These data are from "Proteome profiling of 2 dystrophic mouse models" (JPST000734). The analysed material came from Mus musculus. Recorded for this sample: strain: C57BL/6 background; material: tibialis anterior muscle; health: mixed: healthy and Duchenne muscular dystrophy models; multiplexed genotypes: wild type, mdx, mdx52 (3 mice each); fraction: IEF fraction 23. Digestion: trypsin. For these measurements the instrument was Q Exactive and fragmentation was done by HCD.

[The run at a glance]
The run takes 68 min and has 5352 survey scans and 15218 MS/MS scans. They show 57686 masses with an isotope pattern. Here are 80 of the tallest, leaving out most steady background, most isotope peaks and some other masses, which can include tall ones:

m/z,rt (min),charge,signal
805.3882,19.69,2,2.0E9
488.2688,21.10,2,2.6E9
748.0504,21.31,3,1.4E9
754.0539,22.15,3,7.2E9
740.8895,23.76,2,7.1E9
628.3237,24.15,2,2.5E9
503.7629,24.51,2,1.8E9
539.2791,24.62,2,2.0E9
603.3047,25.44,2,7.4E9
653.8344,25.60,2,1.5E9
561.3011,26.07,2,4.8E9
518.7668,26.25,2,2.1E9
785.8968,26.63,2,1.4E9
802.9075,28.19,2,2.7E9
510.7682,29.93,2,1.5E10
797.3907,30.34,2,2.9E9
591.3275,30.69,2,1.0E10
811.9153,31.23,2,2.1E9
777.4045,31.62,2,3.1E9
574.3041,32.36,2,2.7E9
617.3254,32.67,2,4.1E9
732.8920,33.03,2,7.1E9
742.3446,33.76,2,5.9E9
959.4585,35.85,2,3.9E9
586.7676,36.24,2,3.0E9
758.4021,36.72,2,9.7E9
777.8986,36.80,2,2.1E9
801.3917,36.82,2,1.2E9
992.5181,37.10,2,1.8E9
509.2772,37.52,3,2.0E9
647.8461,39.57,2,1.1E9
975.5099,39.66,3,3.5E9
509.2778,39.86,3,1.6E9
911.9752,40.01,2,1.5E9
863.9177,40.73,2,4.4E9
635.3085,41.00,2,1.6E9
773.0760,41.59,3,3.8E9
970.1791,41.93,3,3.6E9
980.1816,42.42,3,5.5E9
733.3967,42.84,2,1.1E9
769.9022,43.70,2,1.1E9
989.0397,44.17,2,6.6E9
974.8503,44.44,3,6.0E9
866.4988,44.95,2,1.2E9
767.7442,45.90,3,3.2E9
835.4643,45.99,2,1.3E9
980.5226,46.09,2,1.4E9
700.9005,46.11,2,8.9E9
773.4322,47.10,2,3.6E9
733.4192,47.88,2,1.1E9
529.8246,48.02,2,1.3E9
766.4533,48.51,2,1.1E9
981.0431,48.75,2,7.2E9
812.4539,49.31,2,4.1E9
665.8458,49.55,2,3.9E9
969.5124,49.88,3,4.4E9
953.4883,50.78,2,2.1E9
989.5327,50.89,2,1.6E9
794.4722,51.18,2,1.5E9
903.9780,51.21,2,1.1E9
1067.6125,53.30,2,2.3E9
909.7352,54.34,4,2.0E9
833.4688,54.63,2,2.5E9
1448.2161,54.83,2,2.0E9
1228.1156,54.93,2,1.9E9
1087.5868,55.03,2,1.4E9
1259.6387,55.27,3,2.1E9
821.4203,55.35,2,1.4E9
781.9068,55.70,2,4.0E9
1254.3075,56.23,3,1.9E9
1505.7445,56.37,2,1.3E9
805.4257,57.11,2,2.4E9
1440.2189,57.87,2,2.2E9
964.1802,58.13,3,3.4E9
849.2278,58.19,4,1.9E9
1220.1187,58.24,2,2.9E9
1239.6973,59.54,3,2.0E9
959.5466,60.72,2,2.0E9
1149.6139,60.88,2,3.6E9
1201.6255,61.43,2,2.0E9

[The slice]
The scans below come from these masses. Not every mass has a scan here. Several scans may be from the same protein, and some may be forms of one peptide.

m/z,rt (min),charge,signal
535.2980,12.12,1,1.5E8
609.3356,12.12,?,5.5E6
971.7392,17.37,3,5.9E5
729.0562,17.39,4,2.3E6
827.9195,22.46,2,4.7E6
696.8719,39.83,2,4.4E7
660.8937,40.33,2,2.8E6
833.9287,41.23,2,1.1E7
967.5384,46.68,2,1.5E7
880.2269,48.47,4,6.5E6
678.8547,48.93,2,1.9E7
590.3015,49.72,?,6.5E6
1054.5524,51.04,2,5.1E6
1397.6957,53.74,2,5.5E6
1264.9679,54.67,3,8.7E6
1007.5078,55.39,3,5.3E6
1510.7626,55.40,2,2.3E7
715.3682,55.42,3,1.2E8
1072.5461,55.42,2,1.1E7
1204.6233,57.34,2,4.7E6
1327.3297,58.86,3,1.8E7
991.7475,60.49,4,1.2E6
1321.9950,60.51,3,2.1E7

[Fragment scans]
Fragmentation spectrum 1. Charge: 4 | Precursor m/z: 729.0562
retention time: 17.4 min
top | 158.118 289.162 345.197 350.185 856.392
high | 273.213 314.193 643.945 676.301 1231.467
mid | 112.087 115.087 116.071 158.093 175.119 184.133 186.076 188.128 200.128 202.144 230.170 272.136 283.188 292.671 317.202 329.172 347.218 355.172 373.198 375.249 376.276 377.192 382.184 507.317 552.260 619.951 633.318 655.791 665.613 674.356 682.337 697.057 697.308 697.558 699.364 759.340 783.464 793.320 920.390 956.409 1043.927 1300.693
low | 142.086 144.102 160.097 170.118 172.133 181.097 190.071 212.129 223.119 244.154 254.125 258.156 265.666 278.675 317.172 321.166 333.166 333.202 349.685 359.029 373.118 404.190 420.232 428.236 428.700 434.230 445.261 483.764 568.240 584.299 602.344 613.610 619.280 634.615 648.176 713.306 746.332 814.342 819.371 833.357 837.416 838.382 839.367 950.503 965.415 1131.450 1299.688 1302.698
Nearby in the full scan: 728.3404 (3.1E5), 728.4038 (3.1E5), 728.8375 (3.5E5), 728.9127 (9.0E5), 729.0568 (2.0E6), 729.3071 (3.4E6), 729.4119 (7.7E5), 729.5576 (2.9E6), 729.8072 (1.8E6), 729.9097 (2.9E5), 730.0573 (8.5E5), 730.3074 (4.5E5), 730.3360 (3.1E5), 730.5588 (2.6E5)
Ions assigned: imm R-17 112.087, y(1)-17 158.093, y(1) 175.119, intact tag 230.170, y(3)-17 272.136, y(3) 289.162, a(1) 317.202, b(1) 345.197, int(PC(cam)D) 373.118, b(4)(2+) 382.184, y(4) 404.190, b(2)-64 428.236, int(PAVC(cam)R) 584.299, y(6) 619.280, int(PC(cam)DC(cam)D) 648.176, y(7) 676.301, b(4)-64 699.364, b(4)-17 746.332, y(8)-64 759.340, y(9)-64 856.392, y(9) 920.390, y(11)-64 1131.450
Match: (tmt)-DM(ox)RDPAVC(cam)RPC(cam)DC(cam)DPM(ox)GSQDGGR
Posterior probability: 0.90
Close rivals: none close
From: Laminin subunit beta-2 (Lamb2, Q61292)

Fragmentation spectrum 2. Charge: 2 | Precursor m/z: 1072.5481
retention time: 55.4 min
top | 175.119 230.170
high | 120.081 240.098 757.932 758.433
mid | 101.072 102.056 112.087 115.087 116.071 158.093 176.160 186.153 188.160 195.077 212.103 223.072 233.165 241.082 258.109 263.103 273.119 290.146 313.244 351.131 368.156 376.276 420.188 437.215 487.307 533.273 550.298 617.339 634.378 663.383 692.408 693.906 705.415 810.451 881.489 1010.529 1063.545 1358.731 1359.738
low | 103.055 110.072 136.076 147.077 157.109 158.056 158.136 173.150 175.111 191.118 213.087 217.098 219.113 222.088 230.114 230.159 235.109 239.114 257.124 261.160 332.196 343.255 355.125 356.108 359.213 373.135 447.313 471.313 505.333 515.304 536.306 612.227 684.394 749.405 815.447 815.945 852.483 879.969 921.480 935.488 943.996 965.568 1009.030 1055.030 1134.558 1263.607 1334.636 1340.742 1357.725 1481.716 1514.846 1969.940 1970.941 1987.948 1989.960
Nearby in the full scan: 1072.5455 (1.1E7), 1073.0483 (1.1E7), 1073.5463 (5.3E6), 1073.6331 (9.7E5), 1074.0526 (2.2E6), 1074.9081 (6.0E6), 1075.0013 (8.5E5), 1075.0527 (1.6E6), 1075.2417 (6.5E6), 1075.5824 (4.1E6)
Ions assigned: imm Q 101.072, a(1) 102.056, imm R-17 112.087, imm F 120.081, y(1)-18 157.109, y(1)-17 158.093, y(1) 175.119, int(AF-28) 191.118, int(AF) 219.113, a(2) 230.114, intact tag 230.170, int(FL-28) 233.165, int(DF-28) 235.109, b(2)-18 240.098, b(2)-17 241.082, int(QQ) 257.124, b(2) 258.109, int(FL) 261.160, int(DF) 263.103, y(2)-17 273.119, y(2) 290.146, int(AFL) 332.196, int(QED-18) 355.125, b(3)-18 368.156, int(QED) 373.135, y(3)-17 420.188, y(3) 437.215, int(K(tmt)E) 487.307, int(FK(tmt)) 505.333, y(4)-17 533.273, y(4) 550.298, b(5)-18 612.227, int(FK(tmt)E) 634.378, y(5) 663.383, y(9)(2+) 684.394, int(FK(tmt)EA) 705.415, int(EDFK(tmt)) 749.405, y(10)(2+) 757.932, y(10)(2+) M+1 758.433, y(6) 810.451, y(11)(2+) 815.447, y(11)(2+) M+1 815.945, y(12)(2+) 879.969, y(7) 881.489, y(13)-17(2+) 935.488, y(13)(2+) 943.996, y(8) 1010.529, precursor-18(2+) 1063.545, b(7) 1134.558, b(8) 1263.607, b(9) 1334.636, b(10) 1481.716, y(10) 1514.846
Match: EQQEDFK(tmt)EAFLLFDR
Posterior probability: 0.99
Close rivals: none close
From: Myosin light chain 1/3, skeletal muscle isoform (Myl1, P05977)

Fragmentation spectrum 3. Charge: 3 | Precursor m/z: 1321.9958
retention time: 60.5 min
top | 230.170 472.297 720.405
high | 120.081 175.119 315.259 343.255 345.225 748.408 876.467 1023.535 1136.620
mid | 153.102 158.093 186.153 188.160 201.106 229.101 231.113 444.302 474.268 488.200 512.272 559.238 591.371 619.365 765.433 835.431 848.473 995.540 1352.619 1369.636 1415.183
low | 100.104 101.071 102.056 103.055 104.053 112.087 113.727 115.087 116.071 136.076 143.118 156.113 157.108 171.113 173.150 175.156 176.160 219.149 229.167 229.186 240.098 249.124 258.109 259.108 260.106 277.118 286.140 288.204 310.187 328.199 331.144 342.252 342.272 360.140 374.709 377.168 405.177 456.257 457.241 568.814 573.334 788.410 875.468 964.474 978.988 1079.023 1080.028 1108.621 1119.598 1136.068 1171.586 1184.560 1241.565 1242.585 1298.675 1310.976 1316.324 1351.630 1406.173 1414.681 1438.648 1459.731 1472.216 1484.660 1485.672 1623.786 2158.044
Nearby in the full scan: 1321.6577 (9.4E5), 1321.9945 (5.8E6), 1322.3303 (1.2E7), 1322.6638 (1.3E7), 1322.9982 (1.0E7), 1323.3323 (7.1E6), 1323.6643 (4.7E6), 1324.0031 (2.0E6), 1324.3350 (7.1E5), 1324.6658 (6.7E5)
Ions assigned: imm Q 101.071, imm E 102.056, imm M 104.053, imm R-17 112.087, imm F 120.081, imm Y 136.076, int(GL-28) 143.118, y(1)-18 157.108, y(1)-17 158.093, int(GL) 171.113, y(1) 175.119, int(PM-28) 201.106, int(PM) 229.101, intact tag 230.170, int(EQ-18) 240.098, int(EF-28) 249.124, int(EQ) 258.109, int(EF-18) 259.108, int(MQ) 260.106, int(EF) 277.118, int(VEG) 286.140, y(2) 288.204, a(1) 315.259, y(3)-17 328.199, int(MQA) 331.144, b(1) 343.255, y(3) 345.225, int(PMM) 360.140, int(FEQ) 405.177, a(2) 444.302, y(4)-18 456.257, y(4)-17 457.241, b(2) 472.297, y(4) 474.268, int(PMMQ) 488.200, int(PMMQA) 559.238, y(5) 573.334, a(3) 591.371, b(3) 619.365, y(6) 720.405, b(4) 748.408, y(7) 835.431, a(5) 848.473, b(5) 876.467, y(8) 964.474, a(6) 995.540, b(6) 1023.535, y(17)(2+) 1079.023, a(7) 1108.621, b(7)-17 1119.598, b(7) 1136.620, y(10) 1184.560, precursor-17(3+) 1316.324, y(12)-18 1351.630, y(12)-17 1352.619, y(12) 1369.636, y(23)-17(2+) 1406.173, y(23)(2+) 1414.681, y(13) 1484.660, y(13) M+1 1485.672
Match: (tmt)-IEFEQFLPMMQAISNNK(tmt)DQGGYEDFVEGLR
Posterior probability: 0.99
Close rivals: none close
From: Myosin light chain 1/3, skeletal muscle isoform (Myl1, P05977)

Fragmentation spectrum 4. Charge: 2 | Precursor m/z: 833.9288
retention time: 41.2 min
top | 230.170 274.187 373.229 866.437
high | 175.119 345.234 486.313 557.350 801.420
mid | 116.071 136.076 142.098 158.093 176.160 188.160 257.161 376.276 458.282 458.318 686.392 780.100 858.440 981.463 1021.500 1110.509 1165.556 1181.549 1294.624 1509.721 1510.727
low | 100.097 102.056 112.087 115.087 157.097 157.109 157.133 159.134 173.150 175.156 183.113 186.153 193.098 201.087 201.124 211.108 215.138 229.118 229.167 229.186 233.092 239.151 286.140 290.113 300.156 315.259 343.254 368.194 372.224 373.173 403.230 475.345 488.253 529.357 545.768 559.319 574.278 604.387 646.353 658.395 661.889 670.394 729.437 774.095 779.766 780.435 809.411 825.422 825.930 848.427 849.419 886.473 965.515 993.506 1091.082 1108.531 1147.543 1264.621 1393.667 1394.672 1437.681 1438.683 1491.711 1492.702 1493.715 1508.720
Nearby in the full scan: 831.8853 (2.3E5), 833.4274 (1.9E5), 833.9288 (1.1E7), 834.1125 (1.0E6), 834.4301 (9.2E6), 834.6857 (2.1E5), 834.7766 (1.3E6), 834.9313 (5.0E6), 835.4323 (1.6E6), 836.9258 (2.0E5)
Ions assigned: imm E 102.056, imm R-17 112.087, imm Y 136.076, int(GV) 157.097, y(1)-18 157.109, y(1)-17 158.093, y(1) 175.119, int(AE) 201.087, int(VE-28) 201.124, int(VE-18) 211.108, int(VE) 229.118, intact tag 230.170, y(2)-17 257.161, y(2) 274.187, int(GVE) 286.140, a(1) 345.234, int(SGVE) 373.173, b(1) 373.229, y(3) 403.230, a(2) 458.318, b(2) 486.313, a(3) 529.357, b(3) 557.350, y(5) 559.319, y(6) 646.353, a(4) 658.395, b(4) 686.392, b(5) 801.420, y(7) 809.411, precursor-17(2+) 825.422, y(8)-18 848.427, b(6) 858.440, y(8) 866.437, y(9) 981.463, a(7) 993.506, b(7) 1021.500, b(8) 1108.531, y(10) 1110.509, b(9)-18 1147.543, b(9) 1165.556, y(11) 1181.549, b(10) 1264.621, y(12) 1294.624, b(11) 1393.667, b(11) M+1 1394.672
Match: (tmt)-E(me)LAEDGYSGVEVR
Posterior probability: 0.90
Close rivals: none close
From: Small ribosomal subunit protein uS3 (Rps3, P62908)

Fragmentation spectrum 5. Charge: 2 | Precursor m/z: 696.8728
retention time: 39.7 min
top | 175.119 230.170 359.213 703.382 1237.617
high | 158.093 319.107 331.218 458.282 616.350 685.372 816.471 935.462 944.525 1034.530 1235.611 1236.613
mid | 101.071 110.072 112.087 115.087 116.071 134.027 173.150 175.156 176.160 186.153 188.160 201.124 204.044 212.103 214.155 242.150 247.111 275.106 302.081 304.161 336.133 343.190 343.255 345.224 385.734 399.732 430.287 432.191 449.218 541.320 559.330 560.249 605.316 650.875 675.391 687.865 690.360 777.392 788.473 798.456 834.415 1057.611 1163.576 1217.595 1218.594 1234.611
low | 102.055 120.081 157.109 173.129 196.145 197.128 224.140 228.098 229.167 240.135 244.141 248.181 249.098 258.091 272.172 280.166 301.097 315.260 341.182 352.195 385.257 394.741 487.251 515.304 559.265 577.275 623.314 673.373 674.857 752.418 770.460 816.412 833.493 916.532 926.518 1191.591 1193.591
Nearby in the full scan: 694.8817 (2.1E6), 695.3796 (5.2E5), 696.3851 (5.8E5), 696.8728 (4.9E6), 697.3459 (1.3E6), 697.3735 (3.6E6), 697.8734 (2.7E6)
Ions assigned: nothing assigned
Match: none found

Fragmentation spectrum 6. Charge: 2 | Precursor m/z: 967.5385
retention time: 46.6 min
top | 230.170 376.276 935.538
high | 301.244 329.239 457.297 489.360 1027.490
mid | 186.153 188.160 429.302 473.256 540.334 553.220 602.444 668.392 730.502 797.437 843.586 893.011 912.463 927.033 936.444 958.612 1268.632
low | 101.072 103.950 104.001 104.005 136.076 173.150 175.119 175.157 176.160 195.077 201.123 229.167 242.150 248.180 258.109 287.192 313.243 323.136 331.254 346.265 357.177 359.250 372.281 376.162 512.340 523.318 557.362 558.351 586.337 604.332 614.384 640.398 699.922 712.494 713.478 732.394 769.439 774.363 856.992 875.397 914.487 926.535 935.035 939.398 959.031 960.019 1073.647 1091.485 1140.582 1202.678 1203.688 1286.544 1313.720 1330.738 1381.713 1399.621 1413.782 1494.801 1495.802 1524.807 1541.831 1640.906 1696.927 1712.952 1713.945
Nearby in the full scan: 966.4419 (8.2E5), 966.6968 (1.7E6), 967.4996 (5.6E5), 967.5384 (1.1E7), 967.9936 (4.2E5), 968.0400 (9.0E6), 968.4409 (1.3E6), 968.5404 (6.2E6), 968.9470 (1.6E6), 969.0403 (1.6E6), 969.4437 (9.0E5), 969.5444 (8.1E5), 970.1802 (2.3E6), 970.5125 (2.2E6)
Ions assigned: imm Q 101.072, intact tag 230.170, a(1) 301.244, b(1) 329.239, int(DIQ) 357.177, y(1)-17 359.250, y(1) 376.276, a(2) 429.302, b(2) 457.297, y(2) 489.360, b(3)-64 540.334, y(3) 602.444, b(3) 604.332, b(4)-64 668.392, y(4)-18 712.494, y(4)-17 713.478, y(4) 730.502, b(4) 732.394, b(5)-64 797.437, y(5) 843.586, b(6)-64 912.463, precursor-64(2+) 935.538, y(6) 958.612, precursor-17(2+) 959.031, b(7)-64 1027.490, y(7) 1073.647, b(7) 1091.485, y(8) 1202.678, y(8) M+1 1203.688, b(9)-64 1268.632, y(9)-17 1313.720, y(9) 1330.738, b(10)-64 1381.713, y(10)-64 1413.782, b(11)-64 1494.801, b(11)-64 M+1 1495.802, y(11)-64 1541.831
Match: (tmt)-VQM(ox)QEDDIQLLK(tmt)
Posterior probability: 0.99
Close rivals: none close
From: Echinoderm microtubule-associated protein-like 1 (Eml1, Q05BC3)

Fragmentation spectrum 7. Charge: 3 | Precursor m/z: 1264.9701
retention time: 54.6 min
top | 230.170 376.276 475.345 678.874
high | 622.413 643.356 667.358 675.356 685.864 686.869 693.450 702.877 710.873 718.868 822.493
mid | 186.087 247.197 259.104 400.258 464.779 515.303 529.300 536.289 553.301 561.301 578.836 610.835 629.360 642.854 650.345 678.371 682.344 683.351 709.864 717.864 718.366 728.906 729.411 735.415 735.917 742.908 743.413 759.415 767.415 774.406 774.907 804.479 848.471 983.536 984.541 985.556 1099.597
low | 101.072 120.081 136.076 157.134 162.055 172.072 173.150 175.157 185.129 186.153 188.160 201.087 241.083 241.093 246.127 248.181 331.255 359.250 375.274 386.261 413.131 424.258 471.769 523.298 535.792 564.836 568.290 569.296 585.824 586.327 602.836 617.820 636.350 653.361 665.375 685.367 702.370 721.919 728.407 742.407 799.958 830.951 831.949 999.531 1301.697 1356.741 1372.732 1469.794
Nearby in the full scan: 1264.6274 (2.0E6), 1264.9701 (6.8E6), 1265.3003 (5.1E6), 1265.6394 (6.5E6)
Ions assigned: nothing assigned
Match: none found

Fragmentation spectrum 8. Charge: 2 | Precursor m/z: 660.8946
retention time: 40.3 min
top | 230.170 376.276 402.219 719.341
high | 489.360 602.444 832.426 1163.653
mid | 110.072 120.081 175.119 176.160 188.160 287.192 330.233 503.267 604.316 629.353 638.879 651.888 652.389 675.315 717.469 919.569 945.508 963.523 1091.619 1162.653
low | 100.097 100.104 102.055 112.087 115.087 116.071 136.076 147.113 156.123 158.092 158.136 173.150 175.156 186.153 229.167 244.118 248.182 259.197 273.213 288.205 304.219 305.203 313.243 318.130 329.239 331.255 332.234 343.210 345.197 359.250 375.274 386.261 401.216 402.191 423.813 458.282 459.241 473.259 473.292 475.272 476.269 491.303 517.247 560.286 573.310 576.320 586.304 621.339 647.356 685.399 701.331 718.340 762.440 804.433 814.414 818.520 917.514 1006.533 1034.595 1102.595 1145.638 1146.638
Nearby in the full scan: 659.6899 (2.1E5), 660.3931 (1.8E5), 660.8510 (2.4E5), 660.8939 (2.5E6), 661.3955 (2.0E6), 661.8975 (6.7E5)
Ions assigned: intact tag 230.170, a(1) 259.197, b(1) 287.192, int(DTT) 318.130, y(1)-17 359.250, y(1) 376.276, b(2) 402.219, a(3) 475.272, y(2) 489.360, b(3) 503.267, a(4) 576.320, b(4)-18 586.304, y(3) 602.444, b(4) 604.316, precursor-18(2+) 651.888, precursor-18(2+) M+1 652.389, b(5)-18 701.331, y(4) 717.469, b(5) 719.341, a(6) 804.433, b(6)-18 814.414, y(5) 818.520, b(6) 832.426, a(7) 917.514, y(6) 919.569, b(7) 945.508, y(7) 1034.595
Match: (tmt)-GDTTDLLK(tmt)
Posterior probability: 0.99
Close rivals: none close
From: Centromere/kinetochore protein zw10 homolog (Zw10, O54692)

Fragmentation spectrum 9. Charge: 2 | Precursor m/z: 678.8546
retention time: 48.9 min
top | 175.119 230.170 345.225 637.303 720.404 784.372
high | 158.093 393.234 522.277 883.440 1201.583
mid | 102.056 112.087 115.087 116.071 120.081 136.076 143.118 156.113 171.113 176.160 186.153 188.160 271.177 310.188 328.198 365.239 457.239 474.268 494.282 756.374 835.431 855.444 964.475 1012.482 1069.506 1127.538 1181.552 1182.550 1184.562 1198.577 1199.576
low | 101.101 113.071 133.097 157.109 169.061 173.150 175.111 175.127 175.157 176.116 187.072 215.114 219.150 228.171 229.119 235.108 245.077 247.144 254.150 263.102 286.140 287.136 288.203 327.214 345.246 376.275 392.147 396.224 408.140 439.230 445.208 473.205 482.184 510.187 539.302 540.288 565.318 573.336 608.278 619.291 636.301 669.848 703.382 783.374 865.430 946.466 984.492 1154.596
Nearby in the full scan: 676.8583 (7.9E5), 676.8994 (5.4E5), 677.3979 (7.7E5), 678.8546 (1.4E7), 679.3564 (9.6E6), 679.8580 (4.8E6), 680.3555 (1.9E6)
Against scan 3, the neutral mass is about 2607.27 Da lighter. Recurring here: that scan's y(1), y(2), y(3), y(4), y(5), y(6), y(7) and y(8).
Ions assigned: imm E 102.056, imm R-17 112.087, imm F 120.081, imm Y 136.076, int(GL-28) 143.118, y(1)-18 157.109, y(1)-17 158.093, int(EG-18) 169.061, int(GL) 171.113, y(1) 175.119, int(EG) 187.072, int(FV-28) 219.150, int(VE) 229.119, intact tag 230.170, int(DF-28) 235.108, int(ED) 245.077, int(FV) 247.144, int(DF) 263.102, y(2)-17 271.177, int(VEG) 286.140, y(2) 288.203, y(3)-18 327.214, y(3)-17 328.198, y(3) 345.225, a(1) 365.239, int(EDF) 392.147, b(1) 393.234, y(4)-17 457.239, y(4) 474.268, a(2) 494.282, b(2) 522.277, y(5) 573.336, b(3)-18 619.291, b(3) 637.303, precursor-18(2+) 669.848, y(6)-17 703.382, y(6) 720.404, a(4) 756.374, b(4) 784.372, y(7) 835.431, a(5) 855.444, b(5)-18 865.430, b(5) 883.440, y(8)-18 946.466, y(8) 964.475, a(6) 984.492, b(6) 1012.482, b(7) 1069.506
Match: (tmt)-YEDFVEGLR
Posterior probability: 0.99
Close rivals: none close
From: Myosin light chain 1/3, skeletal muscle isoform (Myl1, P05977) (or a close relative)

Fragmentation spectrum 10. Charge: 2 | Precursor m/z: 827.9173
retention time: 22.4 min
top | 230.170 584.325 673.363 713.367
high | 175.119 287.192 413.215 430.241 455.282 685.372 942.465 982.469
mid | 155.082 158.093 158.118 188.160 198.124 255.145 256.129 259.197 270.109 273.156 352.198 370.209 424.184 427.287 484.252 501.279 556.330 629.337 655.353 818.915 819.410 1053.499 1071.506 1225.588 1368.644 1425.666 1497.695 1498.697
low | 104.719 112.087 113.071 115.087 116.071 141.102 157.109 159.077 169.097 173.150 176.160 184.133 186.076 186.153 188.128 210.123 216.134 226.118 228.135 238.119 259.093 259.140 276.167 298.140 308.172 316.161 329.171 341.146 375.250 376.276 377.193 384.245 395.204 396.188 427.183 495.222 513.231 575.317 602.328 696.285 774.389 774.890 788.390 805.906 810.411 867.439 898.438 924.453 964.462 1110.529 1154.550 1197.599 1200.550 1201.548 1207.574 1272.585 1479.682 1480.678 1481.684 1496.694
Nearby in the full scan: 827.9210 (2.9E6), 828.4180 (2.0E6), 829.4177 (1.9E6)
Ions assigned: imm R-17 112.087, int(PA-28) 141.102, int(PG) 155.082, y(1)-18 157.109, y(1)-17 158.093, int(GT) 159.077, int(PA) 169.097, y(1) 175.119, int(APG) 226.118, intact tag 230.170, int(PGT-18) 238.119, int(PGT) 256.129, int(EE) 259.093, y(2)-17 259.140, a(1) 259.197, int(PGD) 270.109, y(2) 276.167, b(1) 287.192, int(PAE) 298.140, y(3)-17 316.161, int(PGDA) 341.146, b(2) 384.245, y(4)-17 413.215, int(PAEE) 427.183, a(3) 427.287, y(4) 430.241, b(3) 455.282, y(5)-17 484.252, y(5) 501.279, int(PGDATA) 513.231, a(4) 556.330, b(4) 584.325, y(6) 602.328, y(7)-18 655.353, y(7) 673.363, a(5) 685.372, b(5) 713.367, y(8) 788.390, precursor-18(2+) 818.915, precursor-17(2+) 819.410, b(7) 867.439, y(10)-18 924.453, y(10) 942.465, b(8)-18 964.462, b(8) 982.469, b(9) 1053.499, y(11) 1071.506, b(10) 1154.550, a(11) 1197.599, y(12) 1200.550, y(12) M+1 1201.548, b(11)-18 1207.574, b(11) 1225.588, y(14) 1368.644
Match: (tmt)-GPAEEPGDATAPGTR
Posterior probability: 0.99
Close rivals: none close
From: Succinate dehydrogenase assembly factor 1, mitochondrial (Sdhaf1, Q3U276)

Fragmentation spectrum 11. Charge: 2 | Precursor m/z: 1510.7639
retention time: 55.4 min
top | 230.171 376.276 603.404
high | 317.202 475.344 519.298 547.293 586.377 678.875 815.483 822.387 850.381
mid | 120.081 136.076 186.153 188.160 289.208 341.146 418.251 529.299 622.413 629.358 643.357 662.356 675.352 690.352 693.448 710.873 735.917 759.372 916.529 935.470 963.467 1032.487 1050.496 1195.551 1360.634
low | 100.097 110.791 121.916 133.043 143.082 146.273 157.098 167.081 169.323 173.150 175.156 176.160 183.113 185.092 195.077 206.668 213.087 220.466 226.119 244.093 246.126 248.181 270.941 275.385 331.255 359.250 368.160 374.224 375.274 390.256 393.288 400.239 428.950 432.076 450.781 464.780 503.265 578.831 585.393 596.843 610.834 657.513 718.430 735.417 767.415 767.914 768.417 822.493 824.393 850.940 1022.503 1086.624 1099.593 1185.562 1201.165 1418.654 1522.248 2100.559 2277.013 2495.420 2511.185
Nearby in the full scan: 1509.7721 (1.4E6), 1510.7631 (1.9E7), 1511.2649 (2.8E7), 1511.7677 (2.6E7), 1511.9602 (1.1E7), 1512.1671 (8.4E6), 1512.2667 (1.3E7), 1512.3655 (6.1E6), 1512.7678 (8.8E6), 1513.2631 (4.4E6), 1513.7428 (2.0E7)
Ions assigned: imm F 120.081, imm C(cam) 133.043, imm Y 136.076, int(GV) 157.098, int(PD-28) 185.092, int(PD) 213.087, intact tag 230.171, int(DQ) 244.093, a(1) 289.208, b(1) 317.202, int(PDQ) 341.146, y(1)-17 359.250, int(YFG) 368.160, y(1) 376.276, a(2) 390.256, b(2)-18 400.239, b(2) 418.251, y(2) 475.344, a(3) 519.298, b(3) 547.293, y(3)-18 585.393, y(3)-17 586.377, y(3) 603.404, a(4) 662.356, b(4) 690.352, y(4) 718.430, y(5) 815.483, a(5) 822.387, b(5) 850.381, y(6) 916.529, a(6) 935.470, b(6) 963.467, a(7) 1022.503, b(7)-18 1032.487, b(7) 1050.496, b(8)-18 1195.551, b(9) 1360.634
Match: (tmt)-STEE(me)C(cam)LSYFGVSETTGLTPDQVK(tmt)
Posterior probability: 0.90
Close rivals: none close
From: Sarcoplasmic/endoplasmic reticulum calcium ATPase 1 (Atp2a1, Q8R429)

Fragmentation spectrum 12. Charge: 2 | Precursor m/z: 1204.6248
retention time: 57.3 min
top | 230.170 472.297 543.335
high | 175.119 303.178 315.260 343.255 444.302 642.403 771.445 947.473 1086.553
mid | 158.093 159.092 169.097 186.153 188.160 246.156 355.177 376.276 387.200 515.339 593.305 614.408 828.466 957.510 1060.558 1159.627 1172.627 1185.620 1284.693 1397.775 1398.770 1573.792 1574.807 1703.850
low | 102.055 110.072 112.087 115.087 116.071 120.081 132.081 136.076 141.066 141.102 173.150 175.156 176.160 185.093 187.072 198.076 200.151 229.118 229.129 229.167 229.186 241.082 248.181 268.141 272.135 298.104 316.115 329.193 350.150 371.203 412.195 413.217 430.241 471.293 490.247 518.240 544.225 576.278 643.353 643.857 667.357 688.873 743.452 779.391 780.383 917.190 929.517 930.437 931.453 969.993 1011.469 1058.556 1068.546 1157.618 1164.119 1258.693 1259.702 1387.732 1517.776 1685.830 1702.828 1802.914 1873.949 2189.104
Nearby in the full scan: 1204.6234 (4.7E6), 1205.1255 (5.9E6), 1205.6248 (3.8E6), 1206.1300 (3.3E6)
Ions assigned: imm E 102.055, imm R-17 112.087, imm Y 136.076, int(PA-28) 141.102, y(1)-17 158.093, imm W 159.092, int(PA) 169.097, y(1) 175.119, int(EG) 187.072, int(VE) 229.118, y(2)-17 229.129, intact tag 230.170, y(2) 246.156, int(EGE-18) 298.104, a(1) 315.260, int(EGE) 316.115, y(3)-64 329.193, b(1) 343.255, int(WY) 350.150, int(PAW) 355.177, y(4)-64 430.241, a(2) 444.302, b(2) 472.297, a(3) 515.339, int(PAWY) 518.240, b(3) 543.335, y(5)-64 593.305, a(4) 614.408, b(4) 642.403, a(5) 743.452, b(5) 771.445, b(6) 828.466, a(7) 929.517, y(8)-64 947.473, b(7) 957.510, y(8) 1011.469, a(8) 1058.556, y(9)-64 1060.558, b(8)-18 1068.546, b(8) 1086.553, y(10)-64 1159.627, precursor-64(2+) 1172.627, b(9) 1185.620, y(11)-64 1258.693, y(11)-64 M+1 1259.702, b(10) 1284.693, y(12)-64 1387.732, b(11) 1397.775, b(11) M+1 1398.770, y(14)-64 1573.792, y(14)-64 M+1 1574.807
Match: (tmt)-LEAVEGEEVVLPAWYTM(ox)AR
Posterior probability: 0.98
Close rivals: none close
From: Endothelial cell-selective adhesion molecule (Esam, Q925F2)

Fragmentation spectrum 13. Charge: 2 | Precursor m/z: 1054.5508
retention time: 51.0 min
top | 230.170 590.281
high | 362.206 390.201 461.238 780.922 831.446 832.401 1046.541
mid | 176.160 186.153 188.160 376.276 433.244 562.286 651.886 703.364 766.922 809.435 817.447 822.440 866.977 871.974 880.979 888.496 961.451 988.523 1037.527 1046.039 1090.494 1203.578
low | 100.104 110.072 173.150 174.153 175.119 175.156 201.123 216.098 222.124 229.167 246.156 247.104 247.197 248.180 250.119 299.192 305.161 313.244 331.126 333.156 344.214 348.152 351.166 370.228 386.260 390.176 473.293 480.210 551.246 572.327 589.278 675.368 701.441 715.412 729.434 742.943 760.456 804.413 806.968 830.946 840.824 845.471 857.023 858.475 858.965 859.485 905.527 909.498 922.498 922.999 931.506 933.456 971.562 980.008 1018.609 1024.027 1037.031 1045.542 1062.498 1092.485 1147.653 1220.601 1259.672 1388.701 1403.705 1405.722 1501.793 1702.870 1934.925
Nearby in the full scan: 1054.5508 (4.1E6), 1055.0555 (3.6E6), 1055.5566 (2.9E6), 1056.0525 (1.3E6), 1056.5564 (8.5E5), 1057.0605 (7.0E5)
Ions assigned: int(TV) 201.123, int(TN) 216.098, intact tag 230.170, y(2) 247.104, y(3)-17 331.126, y(3) 348.152, a(1) 362.206, b(1) 390.201, a(2) 433.244, b(2) 461.238, a(3) 562.286, b(3) 590.281, a(4) 675.368, int(ELK(tmt)T) 701.441, b(4) 703.364, int(EELK(tmt)) 729.434, b(9)(2+) 780.922, a(5) 804.413, b(10)-18(2+) 822.440, b(10)(2+) 831.446, b(5) 832.401, b(11)-18(2+) 871.974, b(11)(2+) 880.979, y(6)-17 888.496, y(6) 905.527, b(12)-18(2+) 922.498, b(12)-18(2+) M+1 922.999, b(12)(2+) 931.506, a(6) 933.456, b(6) 961.451, b(13)-17(2+) 980.008, b(13)(2+) 988.523, y(7) 1018.609, precursor-18(2+) 1045.542, precursor-17(2+) 1046.039, precursor-17(2+) M+1 1046.541, a(7) 1062.498, b(7) 1090.494, y(8) 1147.653, b(8) 1203.578, y(9)-17 1259.672, y(10)-17 1388.701, y(11)-17 1501.793
Match: (tmt)-C(cam)AELEEELK(tmt)TVTNN
Posterior probability: 0.99
Close rivals: none close
From: Tropomyosin alpha-1 chain (Tpm1, P58771)

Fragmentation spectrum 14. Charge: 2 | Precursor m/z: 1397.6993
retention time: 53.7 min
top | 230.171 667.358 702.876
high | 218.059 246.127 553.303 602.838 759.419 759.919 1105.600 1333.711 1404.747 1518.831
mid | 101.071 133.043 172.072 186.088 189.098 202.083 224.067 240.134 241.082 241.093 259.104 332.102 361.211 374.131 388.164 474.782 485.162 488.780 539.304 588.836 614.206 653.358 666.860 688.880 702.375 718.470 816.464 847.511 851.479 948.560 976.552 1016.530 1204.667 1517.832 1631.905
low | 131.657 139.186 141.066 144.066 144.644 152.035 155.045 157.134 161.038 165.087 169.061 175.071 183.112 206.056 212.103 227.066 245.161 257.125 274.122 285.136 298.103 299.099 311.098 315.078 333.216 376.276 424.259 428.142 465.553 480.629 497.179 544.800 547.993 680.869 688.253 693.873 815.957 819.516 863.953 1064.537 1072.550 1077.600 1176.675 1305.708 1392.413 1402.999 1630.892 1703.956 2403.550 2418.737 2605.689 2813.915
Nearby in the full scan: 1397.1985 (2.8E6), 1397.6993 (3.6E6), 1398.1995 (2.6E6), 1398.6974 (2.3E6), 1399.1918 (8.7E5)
Ions assigned: imm Q 101.071, imm C(cam) 133.043, intact tag 230.171, a(1) 333.216, b(1) 361.211, y(3)-18 388.164, b(2) 718.470, b(10)(2+) 815.957, a(3) 819.516, b(3) 847.511, b(11)(2+) 851.479, a(4) 948.560, b(4) 976.552, a(5) 1077.600, b(5) 1105.600, a(6) 1176.675, b(6) 1204.667, a(7) 1305.708, b(7) 1333.711, b(8) 1404.747, b(9) 1517.832
Match: (tmt)-MK(tmt)EEEVEALLAGQEDSNGC(cam)IN
Posterior probability: 0.90
Close rivals: none close
From: Myosin light chain 1/3, skeletal muscle isoform (Myl1, P05977)

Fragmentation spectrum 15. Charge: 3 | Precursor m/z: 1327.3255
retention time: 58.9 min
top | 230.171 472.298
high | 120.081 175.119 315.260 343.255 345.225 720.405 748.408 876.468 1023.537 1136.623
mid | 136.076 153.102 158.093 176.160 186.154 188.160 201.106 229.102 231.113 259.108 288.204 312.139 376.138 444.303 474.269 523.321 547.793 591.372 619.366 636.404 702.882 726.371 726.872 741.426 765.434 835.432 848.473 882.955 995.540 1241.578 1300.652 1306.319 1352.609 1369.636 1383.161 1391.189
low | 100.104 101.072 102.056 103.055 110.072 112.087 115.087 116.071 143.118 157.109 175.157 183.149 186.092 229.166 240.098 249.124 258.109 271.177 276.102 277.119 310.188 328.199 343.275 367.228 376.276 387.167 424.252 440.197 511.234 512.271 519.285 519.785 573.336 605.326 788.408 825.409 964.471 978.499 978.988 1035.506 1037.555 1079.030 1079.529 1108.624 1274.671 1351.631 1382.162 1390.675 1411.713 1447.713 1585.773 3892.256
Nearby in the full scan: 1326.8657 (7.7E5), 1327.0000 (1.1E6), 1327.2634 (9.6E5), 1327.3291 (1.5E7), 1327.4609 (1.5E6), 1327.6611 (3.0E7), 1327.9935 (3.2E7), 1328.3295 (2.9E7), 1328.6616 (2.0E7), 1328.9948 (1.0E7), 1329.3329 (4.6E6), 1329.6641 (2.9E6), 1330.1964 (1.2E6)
Compared with scan 3, this peptide measures about 15.99 Da heavier. Recurring here: scan 3's y(3), y(4), y(5), y(6), y(7), y(8), y(12) and y(17)(2+).
Ions assigned: imm Q 101.072, imm E 102.056, imm R-17 112.087, imm F 120.081, imm Y 136.076, y(1)-18 157.109, y(1)-17 158.093, y(1) 175.119, intact tag 230.171, int(EQ-18) 240.098, int(EF-28) 249.124, int(EQ) 258.109, int(EF-18) 259.108, y(2)-17 271.177, int(EF) 277.119, y(2) 288.204, a(1) 315.260, y(3)-17 328.199, b(1) 343.255, y(3) 345.225, int(PM(ox)M) 376.138, a(2) 444.303, b(2) 472.298, y(4) 474.269, y(5) 573.336, a(3) 591.372, b(3) 619.366, y(6) 720.405, b(4) 748.408, y(7) 835.432, a(5) 848.473, b(5) 876.468, y(8) 964.471, a(6) 995.540, b(6) 1023.537, y(16)(2+) 1035.506, y(17)(2+) 1079.030, y(17)(2+) M+1 1079.529, a(7) 1108.624, b(7) 1136.623, y(11) 1241.578, y(12)-18 1351.631, y(12)-17 1352.609, y(12) 1369.636
Match: (tmt)-IEFEQFLPM(ox)MQAISNNK(tmt)DQGGYEDFVEGLR
Posterior probability: 0.75
Close rivals: (tmt)-IEFEQFLPMM(ox)QAISNNK(tmt)DQGGYEDFVEGLR (confidence 0.20)
The fragments leave the site open.
From: Myosin light chain 1/3, skeletal muscle isoform (Myl1, P05977)

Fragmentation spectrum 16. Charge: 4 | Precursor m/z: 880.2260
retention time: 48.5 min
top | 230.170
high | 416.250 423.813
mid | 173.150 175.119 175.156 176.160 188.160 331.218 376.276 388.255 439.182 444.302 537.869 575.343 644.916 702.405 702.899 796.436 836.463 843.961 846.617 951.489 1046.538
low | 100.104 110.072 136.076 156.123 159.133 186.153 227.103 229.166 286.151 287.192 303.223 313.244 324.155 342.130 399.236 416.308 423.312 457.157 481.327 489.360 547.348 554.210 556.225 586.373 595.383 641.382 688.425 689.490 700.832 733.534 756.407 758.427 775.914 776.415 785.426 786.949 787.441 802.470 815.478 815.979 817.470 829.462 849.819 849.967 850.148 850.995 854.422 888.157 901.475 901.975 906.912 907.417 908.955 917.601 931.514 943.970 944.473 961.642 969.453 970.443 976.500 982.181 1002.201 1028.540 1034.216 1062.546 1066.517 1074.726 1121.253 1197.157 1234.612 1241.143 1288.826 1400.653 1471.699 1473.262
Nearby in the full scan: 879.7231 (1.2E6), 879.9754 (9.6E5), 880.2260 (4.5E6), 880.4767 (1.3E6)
Ions assigned: intact tag 230.170, int(PPE) 324.155, int(PED) 342.130, y(1) 376.276, a(1) 388.255, b(1) 416.250, y(3)(2+) 423.813, int(PPED) 439.182, int(PEDD) 457.157, y(4)(2+) 481.327, y(5)(2+) 537.869, int(PPEDD) 554.210, int(PEDDV) 556.225, y(6)-18(2+) 586.373, y(6)(2+) 595.383, y(7)(2+) 644.916, y(2) 733.534, y(21)(4+) 775.914, y(10)(2+) 815.478, y(10)(2+) M+1 815.979, y(3) 846.617, y(16)(3+) 849.819, y(16)(3+) M+1 850.148, y(11)(2+) 850.995, b(5) 854.422, y(17)(3+) 888.157, b(12)(2+) 943.970, b(12)(2+) M+1 944.473, y(4) 961.642, b(6) 969.453, y(21)(3+) 1034.216, y(5) 1074.726, y(7) 1288.826
Match: (tmt)-WPPEDDVC(cam)K(tmt)TEAPEDVDLDLK(tmt)K(tmt) with an M+2 precursor
Posterior probability: 0.99
Close rivals: none close
From: LIM domain and actin-binding protein 1 (Lima1, Q9ERG0)

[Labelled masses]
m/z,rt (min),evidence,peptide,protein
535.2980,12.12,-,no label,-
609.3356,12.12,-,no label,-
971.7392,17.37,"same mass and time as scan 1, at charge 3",(tmt)-DM(ox)RDPAVC(cam)RPC(cam)DC(cam)DPM(ox)GSQDGGR,Lamb2
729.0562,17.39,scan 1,(tmt)-DM(ox)RDPAVC(cam)RPC(cam)DC(cam)DPM(ox)GSQDGGR,Lamb2
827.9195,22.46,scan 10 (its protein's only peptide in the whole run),(tmt)-GPAEEPGDATAPGTR,Sdhaf1 (rests on one peptide)
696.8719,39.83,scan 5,no label,-
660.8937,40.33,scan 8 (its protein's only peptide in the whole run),(tmt)-GDTTDLLK(tmt),Zw10 (rests on one peptide)
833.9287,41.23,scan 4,(tmt)-E(me)LAEDGYSGVEVR,Rps3
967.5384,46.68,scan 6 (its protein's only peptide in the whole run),(tmt)-VQM(ox)QEDDIQLLK(tmt),Eml1 (rests on one peptide)
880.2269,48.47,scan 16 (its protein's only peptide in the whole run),(tmt)-WPPEDDVC(cam)K(tmt)TEAPEDVDLDLK(tmt)K(tmt) with an M+2 precursor,Lima1 (rests on one peptide)
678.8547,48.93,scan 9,(tmt)-YEDFVEGLR,Myl1 (or a close relative)
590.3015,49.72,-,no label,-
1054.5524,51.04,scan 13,(tmt)-C(cam)AELEEELK(tmt)TVTNN,Tpm1
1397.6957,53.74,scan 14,(tmt)-MK(tmt)EEEVEALLAGQEDSNGC(cam)IN,Myl1
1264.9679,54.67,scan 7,no label,-
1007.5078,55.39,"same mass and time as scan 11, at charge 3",(tmt)-STEE(me)C(cam)LSYFGVSETTGLTPDQVK(tmt),Atp2a1
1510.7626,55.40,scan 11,(tmt)-STEE(me)C(cam)LSYFGVSETTGLTPDQVK(tmt),Atp2a1
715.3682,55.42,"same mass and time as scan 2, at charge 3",EQQEDFK(tmt)EAFLLFDR,Myl1
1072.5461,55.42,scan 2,EQQEDFK(tmt)EAFLLFDR,Myl1
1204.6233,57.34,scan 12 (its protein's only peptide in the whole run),(tmt)-LEAVEGEEVVLPAWYTM(ox)AR,Esam (rests on one peptide)
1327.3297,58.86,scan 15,(tmt)-IEFEQFLPM(ox)MQAISNNK(tmt)DQGGYEDFVEGLR (site uncertain),Myl1
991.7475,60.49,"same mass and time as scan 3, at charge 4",(tmt)-IEFEQFLPMMQAISNNK(tmt)DQGGYEDFVEGLR,Myl1
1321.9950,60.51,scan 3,(tmt)-IEFEQFLPMMQAISNNK(tmt)DQGGYEDFVEGLR,Myl1

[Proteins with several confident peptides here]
- Scans 2, 3, 9, 14 and 15: 4 peptides of Myosin light chain 1/3, skeletal muscle isoform (Myl1, P05977). These scans cover residues 44-58, 102-131 and 157-177 of its 188 residues. 1 of the peptides could also come from a close relative.